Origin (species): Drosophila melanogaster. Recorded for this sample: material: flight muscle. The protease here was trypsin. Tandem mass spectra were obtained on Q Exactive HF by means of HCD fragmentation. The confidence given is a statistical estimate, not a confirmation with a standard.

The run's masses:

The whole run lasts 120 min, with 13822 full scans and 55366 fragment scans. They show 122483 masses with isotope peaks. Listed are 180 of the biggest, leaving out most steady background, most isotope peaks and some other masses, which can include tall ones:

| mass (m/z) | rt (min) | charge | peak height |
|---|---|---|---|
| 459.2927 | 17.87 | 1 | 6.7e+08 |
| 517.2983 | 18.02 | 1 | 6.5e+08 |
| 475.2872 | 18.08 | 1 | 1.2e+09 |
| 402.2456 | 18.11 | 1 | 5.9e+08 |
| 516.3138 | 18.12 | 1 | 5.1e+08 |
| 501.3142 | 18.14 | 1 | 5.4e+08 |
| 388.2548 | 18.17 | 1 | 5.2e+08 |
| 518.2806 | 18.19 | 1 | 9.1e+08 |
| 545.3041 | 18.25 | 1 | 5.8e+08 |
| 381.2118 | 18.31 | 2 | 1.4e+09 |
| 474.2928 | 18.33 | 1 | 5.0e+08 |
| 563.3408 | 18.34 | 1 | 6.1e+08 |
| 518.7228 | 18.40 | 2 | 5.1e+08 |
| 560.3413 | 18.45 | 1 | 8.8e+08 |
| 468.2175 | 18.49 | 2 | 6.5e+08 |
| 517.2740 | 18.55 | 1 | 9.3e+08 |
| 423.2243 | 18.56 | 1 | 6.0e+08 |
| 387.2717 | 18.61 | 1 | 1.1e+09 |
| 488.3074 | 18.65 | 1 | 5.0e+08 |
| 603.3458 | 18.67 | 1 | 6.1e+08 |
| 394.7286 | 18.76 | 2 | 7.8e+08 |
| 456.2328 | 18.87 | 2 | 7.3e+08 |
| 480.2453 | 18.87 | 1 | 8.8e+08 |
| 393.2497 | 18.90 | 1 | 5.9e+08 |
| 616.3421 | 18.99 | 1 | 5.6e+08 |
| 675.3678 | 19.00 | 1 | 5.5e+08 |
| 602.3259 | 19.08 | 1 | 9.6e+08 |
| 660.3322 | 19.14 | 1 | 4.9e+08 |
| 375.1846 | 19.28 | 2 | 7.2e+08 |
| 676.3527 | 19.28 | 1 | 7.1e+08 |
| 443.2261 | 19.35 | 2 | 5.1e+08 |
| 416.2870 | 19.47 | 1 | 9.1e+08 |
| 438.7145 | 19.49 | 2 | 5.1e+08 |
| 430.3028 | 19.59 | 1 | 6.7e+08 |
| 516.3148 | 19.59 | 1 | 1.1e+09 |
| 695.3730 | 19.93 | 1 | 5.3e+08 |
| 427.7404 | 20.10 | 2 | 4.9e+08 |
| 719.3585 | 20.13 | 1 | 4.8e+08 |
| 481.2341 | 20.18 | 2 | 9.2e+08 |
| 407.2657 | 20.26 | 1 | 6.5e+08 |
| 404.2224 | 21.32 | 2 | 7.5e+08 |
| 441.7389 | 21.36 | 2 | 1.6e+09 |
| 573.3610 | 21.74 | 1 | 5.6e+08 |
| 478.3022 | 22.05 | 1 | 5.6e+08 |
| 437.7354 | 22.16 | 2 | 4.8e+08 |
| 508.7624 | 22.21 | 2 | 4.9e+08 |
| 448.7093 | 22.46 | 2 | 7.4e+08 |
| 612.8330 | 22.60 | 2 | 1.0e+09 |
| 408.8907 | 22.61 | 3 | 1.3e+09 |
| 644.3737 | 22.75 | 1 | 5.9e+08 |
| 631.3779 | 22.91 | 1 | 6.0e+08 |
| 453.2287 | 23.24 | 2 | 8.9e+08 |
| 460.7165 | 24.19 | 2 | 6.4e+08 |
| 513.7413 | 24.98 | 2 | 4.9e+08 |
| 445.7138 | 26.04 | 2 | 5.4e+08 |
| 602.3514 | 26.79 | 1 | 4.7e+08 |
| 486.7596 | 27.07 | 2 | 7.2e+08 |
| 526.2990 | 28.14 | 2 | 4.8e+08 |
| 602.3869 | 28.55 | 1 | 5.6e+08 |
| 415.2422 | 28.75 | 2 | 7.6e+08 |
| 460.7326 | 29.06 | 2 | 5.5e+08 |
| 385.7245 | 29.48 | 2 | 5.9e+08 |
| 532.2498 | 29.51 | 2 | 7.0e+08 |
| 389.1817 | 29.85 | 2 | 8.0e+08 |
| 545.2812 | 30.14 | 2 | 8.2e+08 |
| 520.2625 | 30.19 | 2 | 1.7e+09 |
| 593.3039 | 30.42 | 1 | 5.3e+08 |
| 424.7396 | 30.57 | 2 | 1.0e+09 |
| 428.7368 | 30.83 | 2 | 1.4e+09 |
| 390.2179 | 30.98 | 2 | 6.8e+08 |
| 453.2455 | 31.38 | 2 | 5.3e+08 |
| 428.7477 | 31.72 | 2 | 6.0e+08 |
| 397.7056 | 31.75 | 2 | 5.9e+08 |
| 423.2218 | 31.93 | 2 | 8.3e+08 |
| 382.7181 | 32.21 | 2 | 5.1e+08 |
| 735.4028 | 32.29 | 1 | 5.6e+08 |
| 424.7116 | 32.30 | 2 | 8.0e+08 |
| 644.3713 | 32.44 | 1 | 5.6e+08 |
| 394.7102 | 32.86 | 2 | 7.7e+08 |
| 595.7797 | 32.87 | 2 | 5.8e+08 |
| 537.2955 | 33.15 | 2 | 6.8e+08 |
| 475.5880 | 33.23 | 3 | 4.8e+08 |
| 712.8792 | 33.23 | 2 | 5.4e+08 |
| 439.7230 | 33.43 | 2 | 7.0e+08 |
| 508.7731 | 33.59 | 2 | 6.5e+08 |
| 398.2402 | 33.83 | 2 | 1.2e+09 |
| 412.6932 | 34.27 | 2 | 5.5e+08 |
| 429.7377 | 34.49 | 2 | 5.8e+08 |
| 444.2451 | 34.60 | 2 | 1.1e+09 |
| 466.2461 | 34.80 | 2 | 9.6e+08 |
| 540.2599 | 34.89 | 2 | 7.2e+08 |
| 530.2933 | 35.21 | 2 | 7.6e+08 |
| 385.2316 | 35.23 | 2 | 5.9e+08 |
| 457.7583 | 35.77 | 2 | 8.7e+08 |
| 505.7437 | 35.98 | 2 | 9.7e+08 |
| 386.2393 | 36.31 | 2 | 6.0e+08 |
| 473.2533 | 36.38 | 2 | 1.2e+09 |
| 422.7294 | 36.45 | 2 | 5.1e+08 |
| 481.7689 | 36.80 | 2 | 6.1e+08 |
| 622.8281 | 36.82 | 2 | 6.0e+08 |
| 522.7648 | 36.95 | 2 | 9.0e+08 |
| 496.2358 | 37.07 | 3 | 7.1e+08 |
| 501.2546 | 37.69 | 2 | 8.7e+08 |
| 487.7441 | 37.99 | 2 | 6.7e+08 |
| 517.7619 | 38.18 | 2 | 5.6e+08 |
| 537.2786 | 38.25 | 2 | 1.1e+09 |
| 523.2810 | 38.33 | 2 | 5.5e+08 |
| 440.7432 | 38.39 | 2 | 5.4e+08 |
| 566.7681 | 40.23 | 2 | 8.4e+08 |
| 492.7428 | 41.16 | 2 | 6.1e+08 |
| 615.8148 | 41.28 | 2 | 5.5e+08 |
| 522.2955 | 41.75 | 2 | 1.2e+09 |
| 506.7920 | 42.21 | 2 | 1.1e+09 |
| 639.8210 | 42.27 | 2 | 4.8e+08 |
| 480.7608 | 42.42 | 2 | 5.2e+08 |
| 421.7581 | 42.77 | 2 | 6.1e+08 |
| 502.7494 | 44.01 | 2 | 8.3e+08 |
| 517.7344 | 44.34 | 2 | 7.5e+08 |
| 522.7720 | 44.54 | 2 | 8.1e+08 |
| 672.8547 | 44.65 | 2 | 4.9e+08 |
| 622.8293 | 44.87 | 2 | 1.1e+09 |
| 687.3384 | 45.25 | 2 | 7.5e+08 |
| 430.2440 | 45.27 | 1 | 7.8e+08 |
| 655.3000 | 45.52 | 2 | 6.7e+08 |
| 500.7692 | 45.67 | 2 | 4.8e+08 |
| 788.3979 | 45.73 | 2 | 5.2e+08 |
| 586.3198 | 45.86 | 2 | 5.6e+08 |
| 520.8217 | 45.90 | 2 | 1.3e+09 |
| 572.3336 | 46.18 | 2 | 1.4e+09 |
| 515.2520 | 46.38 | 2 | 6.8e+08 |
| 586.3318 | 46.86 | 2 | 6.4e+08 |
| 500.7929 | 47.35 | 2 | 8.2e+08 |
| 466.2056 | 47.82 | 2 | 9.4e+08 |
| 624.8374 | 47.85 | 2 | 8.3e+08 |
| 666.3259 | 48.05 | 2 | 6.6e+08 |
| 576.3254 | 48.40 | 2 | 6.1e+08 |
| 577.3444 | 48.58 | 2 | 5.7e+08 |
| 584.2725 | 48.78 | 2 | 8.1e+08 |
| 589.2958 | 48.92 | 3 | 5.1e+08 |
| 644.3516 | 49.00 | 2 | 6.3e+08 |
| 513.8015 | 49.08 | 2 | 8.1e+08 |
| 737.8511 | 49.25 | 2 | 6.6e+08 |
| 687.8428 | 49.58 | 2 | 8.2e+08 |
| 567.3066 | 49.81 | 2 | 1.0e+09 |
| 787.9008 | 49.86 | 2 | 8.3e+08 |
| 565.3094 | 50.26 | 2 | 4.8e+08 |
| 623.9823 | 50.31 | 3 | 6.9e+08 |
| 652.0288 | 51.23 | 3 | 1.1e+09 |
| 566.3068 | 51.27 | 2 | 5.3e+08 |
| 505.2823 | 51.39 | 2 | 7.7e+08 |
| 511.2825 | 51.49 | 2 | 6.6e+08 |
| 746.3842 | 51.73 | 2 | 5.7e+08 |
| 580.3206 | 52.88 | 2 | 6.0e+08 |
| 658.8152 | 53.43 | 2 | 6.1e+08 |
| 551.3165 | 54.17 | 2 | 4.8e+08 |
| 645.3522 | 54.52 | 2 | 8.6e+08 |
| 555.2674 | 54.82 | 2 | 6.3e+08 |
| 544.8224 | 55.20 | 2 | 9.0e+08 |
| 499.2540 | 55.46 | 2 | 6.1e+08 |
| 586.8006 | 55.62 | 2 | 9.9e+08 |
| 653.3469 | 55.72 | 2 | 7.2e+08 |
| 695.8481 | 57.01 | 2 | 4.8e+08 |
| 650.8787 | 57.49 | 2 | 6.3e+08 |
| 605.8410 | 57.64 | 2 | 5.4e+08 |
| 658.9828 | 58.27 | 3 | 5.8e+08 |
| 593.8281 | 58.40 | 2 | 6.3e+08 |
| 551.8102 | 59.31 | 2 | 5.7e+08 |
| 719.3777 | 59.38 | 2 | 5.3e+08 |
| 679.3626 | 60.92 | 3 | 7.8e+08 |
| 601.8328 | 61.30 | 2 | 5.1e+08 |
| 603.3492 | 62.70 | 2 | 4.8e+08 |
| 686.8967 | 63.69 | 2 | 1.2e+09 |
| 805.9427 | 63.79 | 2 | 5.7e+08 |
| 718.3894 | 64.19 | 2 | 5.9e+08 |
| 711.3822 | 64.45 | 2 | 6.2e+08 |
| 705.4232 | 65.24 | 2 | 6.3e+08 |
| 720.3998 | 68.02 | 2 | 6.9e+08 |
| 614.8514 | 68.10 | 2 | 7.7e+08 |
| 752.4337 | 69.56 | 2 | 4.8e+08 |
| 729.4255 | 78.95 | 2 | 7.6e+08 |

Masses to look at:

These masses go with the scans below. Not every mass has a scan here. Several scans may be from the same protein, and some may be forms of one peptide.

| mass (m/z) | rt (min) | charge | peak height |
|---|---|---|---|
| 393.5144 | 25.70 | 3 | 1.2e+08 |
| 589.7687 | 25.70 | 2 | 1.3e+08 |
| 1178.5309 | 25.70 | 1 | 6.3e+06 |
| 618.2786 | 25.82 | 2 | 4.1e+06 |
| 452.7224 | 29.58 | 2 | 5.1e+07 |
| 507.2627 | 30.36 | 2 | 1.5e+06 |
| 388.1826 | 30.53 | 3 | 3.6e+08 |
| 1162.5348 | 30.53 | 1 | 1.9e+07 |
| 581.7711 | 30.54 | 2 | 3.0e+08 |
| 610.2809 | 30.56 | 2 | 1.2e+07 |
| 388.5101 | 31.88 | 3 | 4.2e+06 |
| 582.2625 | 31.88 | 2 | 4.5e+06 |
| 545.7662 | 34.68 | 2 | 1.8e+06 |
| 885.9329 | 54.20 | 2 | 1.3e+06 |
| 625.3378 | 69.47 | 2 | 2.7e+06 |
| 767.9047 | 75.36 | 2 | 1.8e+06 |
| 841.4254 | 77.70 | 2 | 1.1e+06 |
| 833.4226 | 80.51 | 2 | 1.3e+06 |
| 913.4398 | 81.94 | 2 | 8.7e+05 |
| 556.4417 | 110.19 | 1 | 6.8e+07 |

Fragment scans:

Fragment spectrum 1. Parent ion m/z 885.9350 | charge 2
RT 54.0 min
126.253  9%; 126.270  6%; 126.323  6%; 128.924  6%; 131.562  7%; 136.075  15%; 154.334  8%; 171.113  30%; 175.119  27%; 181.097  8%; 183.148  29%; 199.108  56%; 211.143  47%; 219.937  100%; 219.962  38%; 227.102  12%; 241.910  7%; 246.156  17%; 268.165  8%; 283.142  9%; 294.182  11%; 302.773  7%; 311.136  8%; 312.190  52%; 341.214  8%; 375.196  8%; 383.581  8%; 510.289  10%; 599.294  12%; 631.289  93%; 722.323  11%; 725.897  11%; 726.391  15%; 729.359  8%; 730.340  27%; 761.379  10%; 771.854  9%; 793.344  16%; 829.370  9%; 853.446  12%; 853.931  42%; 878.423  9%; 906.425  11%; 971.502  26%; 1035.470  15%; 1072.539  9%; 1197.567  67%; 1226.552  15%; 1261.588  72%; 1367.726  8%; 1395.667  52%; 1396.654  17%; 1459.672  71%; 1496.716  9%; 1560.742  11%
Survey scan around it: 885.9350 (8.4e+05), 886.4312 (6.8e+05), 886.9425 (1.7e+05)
Assigned peaks: y1 +R at 175.119; y2 +A at 246.156; y3 +E at 375.196; y6 +AM[+15.9949]E at 722.323; y7 +A at 793.344; y8 +L at 906.425; y9 +E at 1035.470; y11 +PE at 1261.588; y11(2+) at 631.289; y13 +PT at 1459.672; y13(2+) at 730.340; y14 +T at 1560.742; b2 +LP at 211.143; b3 +T at 312.190; b5 +PT at 510.289; b13 at 1396.654; y11-CH4SO at 1197.567; y13-CH4SO at 1395.667; y14-CH4SO at 1496.716; y14-H2O(2+) at 771.854; b3-H2O at 294.182; a2 at 183.148; precursor-CH4SO(2+) at 853.931; internal-PT-CO at 171.113; internal-PT-H2O at 181.097; internal-PT at 199.108; internal-PE at 227.102
Sequence: LPTPTPEELAAM[+15.9949]EEAR, very high
Source protein: Tropomyosin-1, isoforms 33/34 (Tm1, P49455)

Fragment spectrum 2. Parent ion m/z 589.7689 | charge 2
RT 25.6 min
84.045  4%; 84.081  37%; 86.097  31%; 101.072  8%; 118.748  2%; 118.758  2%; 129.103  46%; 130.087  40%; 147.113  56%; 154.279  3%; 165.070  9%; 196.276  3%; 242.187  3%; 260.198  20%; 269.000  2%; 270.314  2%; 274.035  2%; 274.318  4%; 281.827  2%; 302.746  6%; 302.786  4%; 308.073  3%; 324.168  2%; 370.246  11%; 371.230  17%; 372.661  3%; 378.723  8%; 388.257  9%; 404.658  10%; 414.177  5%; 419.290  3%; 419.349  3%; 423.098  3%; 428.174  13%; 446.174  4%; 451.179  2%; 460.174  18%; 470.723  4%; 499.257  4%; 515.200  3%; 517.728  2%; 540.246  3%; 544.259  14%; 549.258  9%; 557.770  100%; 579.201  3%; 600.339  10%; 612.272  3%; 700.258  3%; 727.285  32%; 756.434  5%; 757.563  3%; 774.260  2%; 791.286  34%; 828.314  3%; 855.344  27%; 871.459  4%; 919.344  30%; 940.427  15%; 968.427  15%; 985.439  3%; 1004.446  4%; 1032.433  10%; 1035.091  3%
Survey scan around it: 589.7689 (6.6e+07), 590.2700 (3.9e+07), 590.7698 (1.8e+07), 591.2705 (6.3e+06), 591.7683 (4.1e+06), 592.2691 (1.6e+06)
Assigned peaks: y1 +K at 147.113; y2 +L at 260.198; y3 +Q at 388.257; y5 +PD at 600.339; y6 +R at 756.434; y6(2+) at 378.723; y7 +D at 871.459; b2 +M[+15.9949]C[+57.0215] at 308.073; b3 +D at 423.098; b4 +R at 579.201; b6 +PD at 791.286; b7 +Q at 919.344; b7(2+) at 460.174; b8 +L at 1032.433; y1-H2O at 129.103; y1-NH3 at 130.087; y2-H2O at 242.187; y3-H2O at 370.246; y3-NH3 at 371.230; b6-CH4SO at 727.285; b6-NH3 at 774.260; b7-CH4SO at 855.344; b8-CH4SO at 968.427; precursor-CH4SO(2+) at 557.770; Q-NH3 immonium at 84.045; K-NH3 immonium at 84.081; L/I immonium at 86.097; Q immonium at 101.072
Sequence: M[+15.9949]C[+57.0215]DRPDQLK, very high
Source protein: Isoform Indirect flight muscle of Myosin light chain alkali (Mlc1, P06742-2)

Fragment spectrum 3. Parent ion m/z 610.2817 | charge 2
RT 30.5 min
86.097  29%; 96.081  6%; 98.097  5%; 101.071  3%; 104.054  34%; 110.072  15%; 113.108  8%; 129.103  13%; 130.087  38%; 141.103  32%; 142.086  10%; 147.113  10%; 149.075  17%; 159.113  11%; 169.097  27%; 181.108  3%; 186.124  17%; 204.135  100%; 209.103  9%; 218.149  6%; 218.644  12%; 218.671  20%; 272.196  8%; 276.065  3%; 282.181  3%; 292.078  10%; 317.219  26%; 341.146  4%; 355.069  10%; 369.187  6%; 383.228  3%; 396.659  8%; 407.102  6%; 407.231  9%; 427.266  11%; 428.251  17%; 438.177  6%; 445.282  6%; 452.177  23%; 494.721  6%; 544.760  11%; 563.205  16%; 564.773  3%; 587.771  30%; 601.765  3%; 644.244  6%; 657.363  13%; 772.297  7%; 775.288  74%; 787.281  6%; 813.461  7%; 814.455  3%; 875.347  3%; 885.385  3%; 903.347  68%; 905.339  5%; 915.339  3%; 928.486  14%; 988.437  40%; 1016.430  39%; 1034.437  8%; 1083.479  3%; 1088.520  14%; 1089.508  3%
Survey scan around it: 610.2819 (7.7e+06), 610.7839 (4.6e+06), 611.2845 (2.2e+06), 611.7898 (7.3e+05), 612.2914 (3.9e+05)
Assigned peaks: no ion series assigned
Sequence: no reliable match

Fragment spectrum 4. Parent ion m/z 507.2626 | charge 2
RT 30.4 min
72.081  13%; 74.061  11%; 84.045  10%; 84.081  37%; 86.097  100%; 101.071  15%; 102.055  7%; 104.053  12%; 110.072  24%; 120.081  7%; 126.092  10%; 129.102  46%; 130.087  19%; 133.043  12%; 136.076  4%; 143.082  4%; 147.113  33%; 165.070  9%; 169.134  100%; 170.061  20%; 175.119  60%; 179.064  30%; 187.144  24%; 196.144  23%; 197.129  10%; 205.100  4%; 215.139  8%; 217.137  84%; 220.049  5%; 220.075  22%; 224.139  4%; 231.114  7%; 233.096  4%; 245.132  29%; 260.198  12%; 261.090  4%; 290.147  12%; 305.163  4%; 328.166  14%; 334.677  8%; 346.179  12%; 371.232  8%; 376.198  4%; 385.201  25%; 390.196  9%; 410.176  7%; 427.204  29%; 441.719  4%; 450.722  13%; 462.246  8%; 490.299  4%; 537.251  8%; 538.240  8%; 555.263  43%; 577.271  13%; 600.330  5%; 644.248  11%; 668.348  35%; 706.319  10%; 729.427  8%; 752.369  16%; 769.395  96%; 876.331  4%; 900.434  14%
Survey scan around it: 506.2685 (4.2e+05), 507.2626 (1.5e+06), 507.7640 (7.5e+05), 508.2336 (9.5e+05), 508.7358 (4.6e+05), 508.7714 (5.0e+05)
Assigned peaks: y1 +R at 175.119; y2 +D at 290.147; y3 +H at 427.204; y4 +Q at 555.263; y5 +L at 668.348; y5(2+) at 334.677; y6 +T at 769.395; y6(2+) at 385.201; y7 +M at 900.434; y7(2+) at 450.722; b2 +LM at 245.132; b3 +T at 346.179; y3-NH3 at 410.176; y4-H2O at 537.251; y4-NH3 at 538.240; y6-NH3 at 752.369; y6-H2O(2+) at 376.198; y7-H2O(2+) at 441.719; b3-H2O at 328.166; a2 at 217.137; internal-TL-CO at 187.144; internal-TL-H2O at 197.129; internal-MT-CO at 205.100; internal-TL at 215.139; internal-MT at 233.096; T immonium at 74.061; Q-NH3 immonium at 84.045; L/I immonium at 86.097; Q immonium at 101.071; M immonium at 104.053; H immonium at 110.072
Sequence: LMTLQHDR, very high
Source protein: ER membrane protein complex subunit 8/9 homolog (EMC8-9, Q9W1Y1)

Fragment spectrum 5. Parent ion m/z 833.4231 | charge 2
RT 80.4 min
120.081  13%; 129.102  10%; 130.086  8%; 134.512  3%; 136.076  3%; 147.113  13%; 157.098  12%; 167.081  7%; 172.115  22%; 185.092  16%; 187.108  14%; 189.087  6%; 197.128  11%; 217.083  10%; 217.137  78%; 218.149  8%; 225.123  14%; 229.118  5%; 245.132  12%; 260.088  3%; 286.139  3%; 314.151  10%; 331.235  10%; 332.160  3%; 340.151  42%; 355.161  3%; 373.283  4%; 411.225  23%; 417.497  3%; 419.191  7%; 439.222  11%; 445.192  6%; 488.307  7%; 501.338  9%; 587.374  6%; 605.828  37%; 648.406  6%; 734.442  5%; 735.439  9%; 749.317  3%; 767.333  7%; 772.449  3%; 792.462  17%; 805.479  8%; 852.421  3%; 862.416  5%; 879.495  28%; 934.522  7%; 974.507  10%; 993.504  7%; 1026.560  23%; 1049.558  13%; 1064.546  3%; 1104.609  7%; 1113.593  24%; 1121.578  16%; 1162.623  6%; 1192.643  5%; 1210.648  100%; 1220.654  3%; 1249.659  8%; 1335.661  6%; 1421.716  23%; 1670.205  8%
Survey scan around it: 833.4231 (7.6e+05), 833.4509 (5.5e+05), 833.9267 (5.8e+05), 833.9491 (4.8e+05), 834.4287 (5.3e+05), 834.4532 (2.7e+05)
Assigned peaks: y1 +K at 147.113; y3 +LI at 373.283; y4 +D at 488.307; y5 +V at 587.374; y6 +F at 734.442; y7 +A at 805.479; y8 +E at 934.522; y9 +D at 1049.558; y10 +L at 1162.623; y11 +S at 1249.659; y13 +GD at 1421.716; b2 +MI at 245.132; y1-H2O at 129.102; y1-NH3 at 130.086; a2 at 217.137; internal-GDS at 260.088; internal-IGD at 286.139; internal-SLDE at 445.192; F immonium at 120.081
Sequence: MIGDSLDEAFVDLIK, very high
Source protein: Tropomyosin-1, isoforms 33/34 (Tm1, P49455)

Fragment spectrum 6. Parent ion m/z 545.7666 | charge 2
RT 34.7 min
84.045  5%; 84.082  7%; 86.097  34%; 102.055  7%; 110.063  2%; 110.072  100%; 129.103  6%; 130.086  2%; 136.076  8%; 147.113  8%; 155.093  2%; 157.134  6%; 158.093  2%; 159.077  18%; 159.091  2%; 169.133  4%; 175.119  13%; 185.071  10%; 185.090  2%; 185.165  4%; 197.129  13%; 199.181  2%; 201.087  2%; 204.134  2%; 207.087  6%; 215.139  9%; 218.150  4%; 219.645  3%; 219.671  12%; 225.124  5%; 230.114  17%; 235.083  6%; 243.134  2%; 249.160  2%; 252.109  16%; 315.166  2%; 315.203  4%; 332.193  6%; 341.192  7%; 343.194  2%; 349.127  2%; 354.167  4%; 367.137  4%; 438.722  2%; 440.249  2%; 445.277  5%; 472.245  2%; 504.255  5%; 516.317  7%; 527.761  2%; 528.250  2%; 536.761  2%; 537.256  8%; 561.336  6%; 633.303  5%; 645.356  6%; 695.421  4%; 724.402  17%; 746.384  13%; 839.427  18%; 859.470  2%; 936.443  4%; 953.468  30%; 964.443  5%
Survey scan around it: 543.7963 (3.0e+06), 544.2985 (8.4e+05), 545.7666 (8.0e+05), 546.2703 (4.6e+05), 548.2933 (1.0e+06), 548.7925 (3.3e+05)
Assigned peaks: y1 +R at 175.119; y5 at 561.336; y6 +Y at 724.402; y7 +D at 839.427; y8 +N at 953.468; b2 +HN at 252.109; b3 +D at 367.137; y1-NH3 at 158.093; y8-NH3 at 936.443; b2-NH3 at 235.083; b3-H2O at 349.127; precursor-H2O(2+) at 536.761; precursor-NH3(2+) at 537.256; L/I immonium at 86.097; H immonium at 110.072; Y immonium at 136.076
Sequence: HNDYSLSVR, very high
Source protein: Tyrosine-protein kinase Src42A (Src42A, Q9V9J3)

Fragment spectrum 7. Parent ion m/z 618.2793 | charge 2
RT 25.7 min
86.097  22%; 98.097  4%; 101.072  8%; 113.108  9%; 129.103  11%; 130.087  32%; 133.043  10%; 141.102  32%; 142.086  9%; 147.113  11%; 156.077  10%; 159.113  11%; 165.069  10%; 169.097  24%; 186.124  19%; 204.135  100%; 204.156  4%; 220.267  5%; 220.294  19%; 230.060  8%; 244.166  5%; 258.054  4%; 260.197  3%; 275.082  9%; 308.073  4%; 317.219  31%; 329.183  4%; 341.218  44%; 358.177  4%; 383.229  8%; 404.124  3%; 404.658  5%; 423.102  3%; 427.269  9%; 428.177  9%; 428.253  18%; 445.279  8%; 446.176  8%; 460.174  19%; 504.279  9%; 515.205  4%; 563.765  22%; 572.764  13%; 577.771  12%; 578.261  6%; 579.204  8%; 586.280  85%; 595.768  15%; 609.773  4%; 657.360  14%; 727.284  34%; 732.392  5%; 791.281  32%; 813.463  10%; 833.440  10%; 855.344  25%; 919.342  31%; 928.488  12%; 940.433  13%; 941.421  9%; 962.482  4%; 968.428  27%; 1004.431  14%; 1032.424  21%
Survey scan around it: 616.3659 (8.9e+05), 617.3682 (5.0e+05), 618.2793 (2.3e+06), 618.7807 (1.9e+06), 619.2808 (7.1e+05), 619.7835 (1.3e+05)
Assigned peaks: no ion series assigned
Sequence: not identified

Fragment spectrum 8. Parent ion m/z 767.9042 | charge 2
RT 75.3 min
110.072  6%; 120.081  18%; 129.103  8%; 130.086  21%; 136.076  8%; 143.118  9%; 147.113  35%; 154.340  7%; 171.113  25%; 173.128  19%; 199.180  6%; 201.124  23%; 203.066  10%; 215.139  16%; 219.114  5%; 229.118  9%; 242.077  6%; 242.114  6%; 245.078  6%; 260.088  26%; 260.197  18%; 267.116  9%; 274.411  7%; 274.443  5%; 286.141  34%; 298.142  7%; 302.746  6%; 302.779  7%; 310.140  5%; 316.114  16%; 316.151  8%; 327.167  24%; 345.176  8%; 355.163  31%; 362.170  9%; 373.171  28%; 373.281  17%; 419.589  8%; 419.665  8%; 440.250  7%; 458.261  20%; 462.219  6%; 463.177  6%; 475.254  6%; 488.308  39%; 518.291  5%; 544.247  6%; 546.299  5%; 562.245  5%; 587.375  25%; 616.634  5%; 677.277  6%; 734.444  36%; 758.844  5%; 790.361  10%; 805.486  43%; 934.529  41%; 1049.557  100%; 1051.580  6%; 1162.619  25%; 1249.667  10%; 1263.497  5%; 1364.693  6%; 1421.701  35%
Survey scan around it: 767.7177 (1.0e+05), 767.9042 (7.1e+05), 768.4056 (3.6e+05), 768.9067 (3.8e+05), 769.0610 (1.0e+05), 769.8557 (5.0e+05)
Against scan 5, this peptide measures about 131.04 Da lighter. Shared peaks include scan 5's y3, y4, y5, y6, y7, y8, y9 and y11.
Assigned peaks: y1 +K at 147.113; y2 +I at 260.197; y3 +L at 373.281; y4 +D at 488.308; y5 +V at 587.375; y6 +F at 734.444; y7 +A at 805.486; y8 +E at 934.529; y9 +D at 1049.557; y11 +SL at 1249.667; y12 +D at 1364.693; b2 +IG at 171.113; b3 +D at 286.141; b4 +S at 373.171; y1-H2O at 129.103; y1-NH3 at 130.086; b4-H2O at 355.163; a2 at 143.118; a4 at 345.176; internal-SL-CO at 173.128; internal-SL at 201.124; internal-DS at 203.066; internal-AF at 219.114; internal-LD at 229.118; internal-GDS-H2O at 242.077; internal-DE at 245.078; internal-GDS at 260.088; internal-DSL-H2O at 298.142; internal-DEA at 316.114; internal-DSL at 316.151; internal-FVD at 362.170; internal-FVDL at 475.254; F immonium at 120.081
Sequence: IGDSLDEAFVDLIK, very high
Source protein: Tropomyosin-1, isoforms 33/34 (Tm1, P49455)

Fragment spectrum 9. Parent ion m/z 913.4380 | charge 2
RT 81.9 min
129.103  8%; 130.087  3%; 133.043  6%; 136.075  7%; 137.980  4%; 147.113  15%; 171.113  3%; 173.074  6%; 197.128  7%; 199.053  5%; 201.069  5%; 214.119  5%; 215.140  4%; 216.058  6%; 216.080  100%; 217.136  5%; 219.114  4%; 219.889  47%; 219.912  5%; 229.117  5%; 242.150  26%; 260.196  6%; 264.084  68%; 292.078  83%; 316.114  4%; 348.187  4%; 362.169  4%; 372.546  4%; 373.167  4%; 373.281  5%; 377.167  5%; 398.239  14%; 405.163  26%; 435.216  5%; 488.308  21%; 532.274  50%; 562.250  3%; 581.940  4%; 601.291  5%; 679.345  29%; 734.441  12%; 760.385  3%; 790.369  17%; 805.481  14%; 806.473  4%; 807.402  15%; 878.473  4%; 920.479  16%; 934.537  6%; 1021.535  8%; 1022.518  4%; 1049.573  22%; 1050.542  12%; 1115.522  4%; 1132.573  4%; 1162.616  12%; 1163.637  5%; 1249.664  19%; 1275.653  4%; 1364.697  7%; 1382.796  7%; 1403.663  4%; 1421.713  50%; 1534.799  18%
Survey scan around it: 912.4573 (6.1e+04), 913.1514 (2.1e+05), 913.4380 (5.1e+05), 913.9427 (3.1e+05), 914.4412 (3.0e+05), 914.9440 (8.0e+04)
Against scan 5, the neutral mass is about 160.03 Da heavier. The peaks in common include that scan's y1, y3, y4, y6, y7, y8, y11 and y13. Moved by the same mass: scan 5's b2 to 405.163 (b3 here).
Assigned peaks: y1 +K at 147.113; y2 +I at 260.196; y3 +L at 373.281; y4 +D at 488.308; y6 +FV at 734.441; y7 +A at 805.481; y8 +E at 934.537; y11 +SLD at 1249.664; y12 +D at 1364.697; y13 +G at 1421.713; y14 +I at 1534.799; b2 +C[+57.0215]M at 292.078; b3 +I at 405.163; y1-H2O at 129.103; y1-NH3 at 130.087; a1 at 133.043; a2 at 264.084; a3 at 377.167; internal-IG at 171.113; internal-AF at 219.114; internal-LD at 229.117; internal-DEA at 316.114; internal-FVD at 362.169
Sequence: C[+57.0215]MIGDSLDEAFVDLIK, very high
Source protein: Tropomyosin-1, isoforms 33/34 (Tm1, P49455)

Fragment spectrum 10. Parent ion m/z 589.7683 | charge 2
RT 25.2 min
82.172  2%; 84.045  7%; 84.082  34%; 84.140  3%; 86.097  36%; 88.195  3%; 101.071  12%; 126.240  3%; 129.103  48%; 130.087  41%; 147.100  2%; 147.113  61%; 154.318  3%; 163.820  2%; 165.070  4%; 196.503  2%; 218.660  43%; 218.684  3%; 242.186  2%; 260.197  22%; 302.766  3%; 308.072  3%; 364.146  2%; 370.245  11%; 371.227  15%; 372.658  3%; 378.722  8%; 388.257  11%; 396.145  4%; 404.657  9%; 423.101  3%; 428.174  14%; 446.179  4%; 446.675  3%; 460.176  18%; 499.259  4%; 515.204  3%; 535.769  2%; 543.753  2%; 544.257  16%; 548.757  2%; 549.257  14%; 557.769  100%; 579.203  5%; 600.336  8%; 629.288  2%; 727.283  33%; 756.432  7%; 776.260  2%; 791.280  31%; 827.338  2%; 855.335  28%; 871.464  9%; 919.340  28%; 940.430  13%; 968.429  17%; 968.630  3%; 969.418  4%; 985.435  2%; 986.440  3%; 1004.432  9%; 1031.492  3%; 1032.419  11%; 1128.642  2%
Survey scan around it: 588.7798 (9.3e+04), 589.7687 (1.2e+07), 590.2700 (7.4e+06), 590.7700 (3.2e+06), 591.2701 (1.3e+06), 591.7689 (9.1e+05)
The same precursor as scan 2 and at about the same time. Shared peaks include that scan's b8, y1, y2, y3, y5, y6, y6(2+) and y7.
Assigned peaks: y1 +K at 147.113; y2 +L at 260.197; y3 +Q at 388.257; y5 +PD at 600.336; y6 +R at 756.432; y6(2+) at 378.722; y7 +D at 871.464; y8 +C[+57.0215] at 1031.492; b2 +M[+15.9949]C[+57.0215] at 308.072; b3 +D at 423.101; b4 +R at 579.203; b6 +PD at 791.280; b6(2+) at 396.145; b7 +Q at 919.340; b7(2+) at 460.176; b8 +L at 1032.419; y1-H2O at 129.103; y1-NH3 at 130.087; y2-H2O at 242.186; y3-H2O at 370.245; y3-NH3 at 371.227; b4-CH4SO at 515.204; b6-CH4SO at 727.283; b8-CH4SO at 968.429; a8 at 1004.432; precursor-CH4SO(2+) at 557.769; Q-NH3 immonium at 84.045; K-NH3 immonium at 84.082; L/I immonium at 86.097; Q immonium at 101.071
Sequence: M[+15.9949]C[+57.0215]DRPDQLK, very high
Source protein: Isoform Indirect flight muscle of Myosin light chain alkali (Mlc1, P06742-2)

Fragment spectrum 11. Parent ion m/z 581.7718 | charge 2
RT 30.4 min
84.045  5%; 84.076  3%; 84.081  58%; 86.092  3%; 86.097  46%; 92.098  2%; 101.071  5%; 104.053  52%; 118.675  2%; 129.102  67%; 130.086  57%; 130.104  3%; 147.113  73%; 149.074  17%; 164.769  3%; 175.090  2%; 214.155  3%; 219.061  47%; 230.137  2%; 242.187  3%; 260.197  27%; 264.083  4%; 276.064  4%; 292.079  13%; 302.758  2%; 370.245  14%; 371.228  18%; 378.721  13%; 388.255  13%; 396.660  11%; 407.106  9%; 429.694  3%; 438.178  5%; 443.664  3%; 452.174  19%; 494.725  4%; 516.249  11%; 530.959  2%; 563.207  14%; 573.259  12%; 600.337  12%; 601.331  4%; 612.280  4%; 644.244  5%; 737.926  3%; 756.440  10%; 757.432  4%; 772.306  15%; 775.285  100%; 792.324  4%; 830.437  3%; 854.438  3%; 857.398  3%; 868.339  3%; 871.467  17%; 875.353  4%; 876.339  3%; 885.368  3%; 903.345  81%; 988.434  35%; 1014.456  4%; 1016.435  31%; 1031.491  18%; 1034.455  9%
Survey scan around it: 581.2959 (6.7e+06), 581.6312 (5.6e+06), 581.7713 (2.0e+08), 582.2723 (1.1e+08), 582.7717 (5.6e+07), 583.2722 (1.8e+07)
Relative to scan 10, the neutral mass is about 15.99 Da lighter. Shared peaks include that scan's y1, y2, y3, y5, y6, y6(2+), y7 and y8. Shifted by that mass: that scan's b2 to 292.079, b3 to 407.106, b4 to 563.207, b6 to 775.285, b7 to 903.345.
Assigned peaks: y1 +K at 147.113; y2 +L at 260.197; y3 +Q at 388.255; y5 +PD at 600.337; y6 +R at 756.440; y6(2+) at 378.721; y7 +D at 871.467; y8 +C[+57.0215] at 1031.491; y8(2+) at 516.249; b2 +MC[+57.0215] at 292.079; b3 +D at 407.106; b4 +R at 563.207; b6 +PD at 775.285; b7 +Q at 903.345; b7(2+) at 452.174; b8 +L at 1016.435; y1-H2O at 129.102; y1-NH3 at 130.086; y2-H2O at 242.187; y3-H2O at 370.245; y3-NH3 at 371.228; y7-NH3 at 854.438; y8-NH3 at 1014.456; b7-NH3(2+) at 443.664; a2 at 264.083; a7 at 875.353; a8 at 988.434; precursor-NH3(2+) at 573.259; internal-C[+57.0215]D at 276.064; Q-NH3 immonium at 84.045; K-NH3 immonium at 84.081; L/I immonium at 86.097; Q immonium at 101.071; M immonium at 104.053; y1-H2O isotope at 130.104
Sequence: MC[+57.0215]DRPDQLK, very high
Source protein: Isoform Indirect flight muscle of Myosin light chain alkali (Mlc1, P06742-2)

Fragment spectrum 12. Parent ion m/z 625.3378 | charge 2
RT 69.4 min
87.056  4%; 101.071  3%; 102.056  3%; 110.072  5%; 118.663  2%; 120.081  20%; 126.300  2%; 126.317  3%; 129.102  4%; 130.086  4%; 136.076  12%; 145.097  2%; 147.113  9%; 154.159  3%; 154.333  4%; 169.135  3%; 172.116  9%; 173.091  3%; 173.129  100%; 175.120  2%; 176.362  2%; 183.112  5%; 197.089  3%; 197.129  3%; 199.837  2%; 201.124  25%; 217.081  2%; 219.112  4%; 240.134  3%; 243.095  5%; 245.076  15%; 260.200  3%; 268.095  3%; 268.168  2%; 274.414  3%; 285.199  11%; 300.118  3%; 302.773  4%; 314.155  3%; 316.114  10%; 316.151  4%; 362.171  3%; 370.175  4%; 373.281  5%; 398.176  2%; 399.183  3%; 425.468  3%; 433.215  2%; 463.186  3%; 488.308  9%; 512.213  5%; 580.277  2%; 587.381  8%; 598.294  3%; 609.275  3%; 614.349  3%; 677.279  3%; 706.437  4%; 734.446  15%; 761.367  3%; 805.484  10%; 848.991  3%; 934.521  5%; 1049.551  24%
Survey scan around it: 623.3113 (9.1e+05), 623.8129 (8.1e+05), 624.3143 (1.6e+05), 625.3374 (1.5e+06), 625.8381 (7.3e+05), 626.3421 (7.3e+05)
Relative to scan 8, the neutral mass is about 285.13 Da lighter. Recurring here: that scan's y2, y3, y4, y5, y6, y7, y8 and y9.
Assigned peaks: y1 +K at 147.113; y2 +I at 260.200; y3 +L at 373.281; y4 +D at 488.308; y5 +V at 587.381; y6 +F at 734.446; y7 +A at 805.484; y8 +E at 934.521; y9 +D at 1049.551; b2 +SL at 201.124; b3 +D at 316.151; y1-H2O at 129.102; y1-NH3 at 130.086; b2-H2O at 183.112; a2 at 173.129; internal-DE-CO at 217.081; internal-AF at 219.112; internal-DE at 245.076; internal-DEA at 316.114; internal-FVD at 362.171; internal-DEAF at 463.186; E immonium at 102.056; F immonium at 120.081
Sequence: SLDEAFVDLIK, very high
Source protein: Tropomyosin-1, isoforms 33/34 (Tm1, P49455)

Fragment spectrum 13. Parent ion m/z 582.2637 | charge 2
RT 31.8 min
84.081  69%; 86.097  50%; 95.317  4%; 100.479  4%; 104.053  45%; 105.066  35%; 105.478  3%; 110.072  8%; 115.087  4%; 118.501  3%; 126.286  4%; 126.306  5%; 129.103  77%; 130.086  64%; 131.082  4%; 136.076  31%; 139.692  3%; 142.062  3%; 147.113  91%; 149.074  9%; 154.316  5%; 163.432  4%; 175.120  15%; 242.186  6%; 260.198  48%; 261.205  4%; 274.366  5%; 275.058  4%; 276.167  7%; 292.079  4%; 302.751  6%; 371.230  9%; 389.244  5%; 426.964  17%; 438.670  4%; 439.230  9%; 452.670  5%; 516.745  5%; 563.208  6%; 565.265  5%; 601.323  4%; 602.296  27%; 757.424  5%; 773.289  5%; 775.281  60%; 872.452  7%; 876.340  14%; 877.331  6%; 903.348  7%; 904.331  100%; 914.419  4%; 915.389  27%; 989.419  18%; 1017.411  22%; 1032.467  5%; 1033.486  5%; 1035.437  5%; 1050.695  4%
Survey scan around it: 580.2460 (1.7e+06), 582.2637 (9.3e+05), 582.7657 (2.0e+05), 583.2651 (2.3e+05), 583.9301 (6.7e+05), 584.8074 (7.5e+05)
Relative to scan 11, this peptide measures about 0.98 Da heavier. Shared peaks include scan 11's b2, b4, b6, y1 and y2. Shifted by that mass, divided by the ion's charge: scan 11's b7 to 904.331, b7(2+) to 452.670, b8 to 1017.411, y3 to 389.244, y5 to 601.323.
Assigned peaks: y1 +K at 147.113; y2 +L at 260.198; y3 +Q[+0.9840] at 389.244; y5 +PD at 601.323; y6 +R at 757.424; y7 +D at 872.452; y8 +C[+57.0215] at 1032.467; y8(2+) at 516.745; b2 +MC[+57.0215] at 292.079; b4 +DR at 563.208; b6 +PD at 775.281; b7 +Q[+0.9840] at 904.331; b7(2+) at 452.670; b8 +L at 1017.411; y1-H2O at 129.103; y1-NH3 at 130.086; y2-H2O at 242.186; y3-H2O at 371.230; a7 at 876.340; a8 at 989.419; K-NH3 immonium at 84.081; L/I immonium at 86.097; M immonium at 104.053
Sequence: MC[+57.0215]DRPDQ[+0.9840]LK, very high
Source protein: Isoform Indirect flight muscle of Myosin light chain alkali (Mlc1, P06742-2)

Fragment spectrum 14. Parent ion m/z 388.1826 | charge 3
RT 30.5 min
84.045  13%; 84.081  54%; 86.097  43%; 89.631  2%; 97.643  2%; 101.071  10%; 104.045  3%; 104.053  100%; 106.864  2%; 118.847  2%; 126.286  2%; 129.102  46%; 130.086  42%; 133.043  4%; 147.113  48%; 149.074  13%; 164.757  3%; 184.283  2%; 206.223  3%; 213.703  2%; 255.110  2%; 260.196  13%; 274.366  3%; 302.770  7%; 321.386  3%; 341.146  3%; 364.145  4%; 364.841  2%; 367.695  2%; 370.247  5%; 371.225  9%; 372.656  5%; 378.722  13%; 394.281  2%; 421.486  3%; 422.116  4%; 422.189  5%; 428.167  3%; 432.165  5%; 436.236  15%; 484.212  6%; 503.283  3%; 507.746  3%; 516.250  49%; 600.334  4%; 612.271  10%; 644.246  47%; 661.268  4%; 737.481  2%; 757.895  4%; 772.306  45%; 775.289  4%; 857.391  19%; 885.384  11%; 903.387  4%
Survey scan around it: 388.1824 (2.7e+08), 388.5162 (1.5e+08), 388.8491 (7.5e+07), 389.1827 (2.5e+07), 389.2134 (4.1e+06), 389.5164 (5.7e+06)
Same neutral mass as scan 11, at another charge and at about the same time. Recurring here: scan 11's b6, y1, y2, y5, y6(2+) and y8(2+).
Assigned peaks: y1 +K at 147.113; y2 +L at 260.196; y4 +DQ at 503.283; y5 +P at 600.334; y6(2+) +R at 378.722; y7(2+) +D at 436.236; y8(2+) +C[+57.0215] at 516.250; b6 at 775.289; y1-H2O at 129.102; y1-NH3 at 130.086; y3-H2O at 370.247; y3-NH3 at 371.225; internal-PDQ at 341.146; internal-C[+57.0215]DR at 432.165; internal-DRPD at 484.212; Q-NH3 immonium at 84.045; K-NH3 immonium at 84.081; L/I immonium at 86.097; Q immonium at 101.071; M immonium at 104.053; C(cam) immonium at 133.043
Sequence: MC[+57.0215]DRPDQLK, very high
Source protein: Isoform Indirect flight muscle of Myosin light chain alkali (Mlc1, P06742-2)

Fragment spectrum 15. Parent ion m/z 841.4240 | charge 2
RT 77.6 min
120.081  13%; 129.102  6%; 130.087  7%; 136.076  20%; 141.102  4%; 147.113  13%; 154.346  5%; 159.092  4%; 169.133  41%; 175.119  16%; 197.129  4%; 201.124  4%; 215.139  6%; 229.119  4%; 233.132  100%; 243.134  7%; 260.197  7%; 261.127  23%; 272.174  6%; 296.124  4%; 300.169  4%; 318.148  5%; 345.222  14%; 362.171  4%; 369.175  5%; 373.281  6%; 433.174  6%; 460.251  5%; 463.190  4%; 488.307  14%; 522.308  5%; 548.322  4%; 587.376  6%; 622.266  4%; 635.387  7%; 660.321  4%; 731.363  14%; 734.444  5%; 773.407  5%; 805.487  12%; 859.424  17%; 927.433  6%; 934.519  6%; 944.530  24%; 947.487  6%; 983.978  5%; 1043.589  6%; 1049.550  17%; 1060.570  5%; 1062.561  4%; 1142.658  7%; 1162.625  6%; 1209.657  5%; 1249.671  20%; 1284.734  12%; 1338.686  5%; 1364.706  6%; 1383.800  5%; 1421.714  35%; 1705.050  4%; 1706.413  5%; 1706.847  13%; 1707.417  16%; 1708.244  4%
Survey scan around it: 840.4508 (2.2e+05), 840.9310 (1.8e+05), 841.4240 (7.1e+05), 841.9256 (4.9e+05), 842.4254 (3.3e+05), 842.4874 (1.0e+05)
Relative to scan 5, the neutral mass is about 16.00 Da heavier. The peaks in common include scan 5's y5, y6, y7, y8, y9, y10, y11 and y13. Moved by the same mass: scan 5's b2 to 261.127.
Assigned peaks: y1 +K at 147.113; y2 +I at 260.197; y3 +L at 373.281; y4 +D at 488.307; y5 +V at 587.376; y6 +F at 734.444; y7 +A at 805.487; y8 +E at 934.519; y9 +D at 1049.550; y10 +L at 1162.625; y11 +S at 1249.671; y13 +GD at 1421.714; b2 +M[+15.9949]I at 261.127; b3 +G at 318.148; b4 +D at 433.174; y1-H2O at 129.102; y1-NH3 at 130.087; b2-CH4SO at 197.129; b4-CH4SO at 369.175; a2 at 233.132; internal-SL at 201.124; internal-LD at 229.119; internal-FVD at 362.171; F immonium at 120.081
Sequence: M[+15.9949]IGDSLDEAFVDLIK, very high
Source protein: Tropomyosin-1, isoforms 33/34 (Tm1, P49455)

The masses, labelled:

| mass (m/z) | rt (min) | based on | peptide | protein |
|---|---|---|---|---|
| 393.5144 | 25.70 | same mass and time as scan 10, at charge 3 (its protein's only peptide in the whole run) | M[+15.9949]C[+57.0215]DRPDQLK | Mlc1 (rests on one peptide) |
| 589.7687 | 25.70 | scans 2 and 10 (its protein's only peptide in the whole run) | M[+15.9949]C[+57.0215]DRPDQLK | Mlc1 (rests on one peptide) |
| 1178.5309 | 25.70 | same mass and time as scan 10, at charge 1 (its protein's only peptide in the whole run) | M[+15.9949]C[+57.0215]DRPDQLK | Mlc1 (rests on one peptide) |
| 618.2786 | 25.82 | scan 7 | unknown | - |
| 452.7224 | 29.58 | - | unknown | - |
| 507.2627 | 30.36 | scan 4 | LMTLQHDR | EMC8-9 |
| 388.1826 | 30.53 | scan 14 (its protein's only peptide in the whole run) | MC[+57.0215]DRPDQLK | Mlc1 (rests on one peptide) |
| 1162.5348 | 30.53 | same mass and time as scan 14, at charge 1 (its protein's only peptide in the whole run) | MC[+57.0215]DRPDQLK | Mlc1 (rests on one peptide) |
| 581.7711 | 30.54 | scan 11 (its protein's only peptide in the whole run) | MC[+57.0215]DRPDQLK | Mlc1 (rests on one peptide) |
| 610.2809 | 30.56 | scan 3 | unknown | - |
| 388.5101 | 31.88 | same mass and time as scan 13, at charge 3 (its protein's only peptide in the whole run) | MC[+57.0215]DRPDQ[+0.9840]LK | Mlc1 (rests on one peptide) |
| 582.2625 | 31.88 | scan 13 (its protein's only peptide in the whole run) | MC[+57.0215]DRPDQ[+0.9840]LK | Mlc1 (rests on one peptide) |
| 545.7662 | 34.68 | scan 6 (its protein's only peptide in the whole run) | HNDYSLSVR | Src42A (rests on one peptide) |
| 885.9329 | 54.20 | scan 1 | LPTPTPEELAAM[+15.9949]EEAR | Tm1 |
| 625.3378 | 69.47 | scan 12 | SLDEAFVDLIK | Tm1 |
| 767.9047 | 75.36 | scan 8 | IGDSLDEAFVDLIK | Tm1 |
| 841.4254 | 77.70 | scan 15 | M[+15.9949]IGDSLDEAFVDLIK | Tm1 |
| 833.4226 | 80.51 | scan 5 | MIGDSLDEAFVDLIK | Tm1 |
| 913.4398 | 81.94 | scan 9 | C[+57.0215]MIGDSLDEAFVDLIK | Tm1 |
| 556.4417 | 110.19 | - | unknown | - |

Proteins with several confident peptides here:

- Scans 1, 5, 8, 9, 12 and 15: 5 peptides of Tropomyosin-1, isoforms 33/34 (Tm1, P49455). These scans cover residues 268-283 and 301-316 of its 518 residues.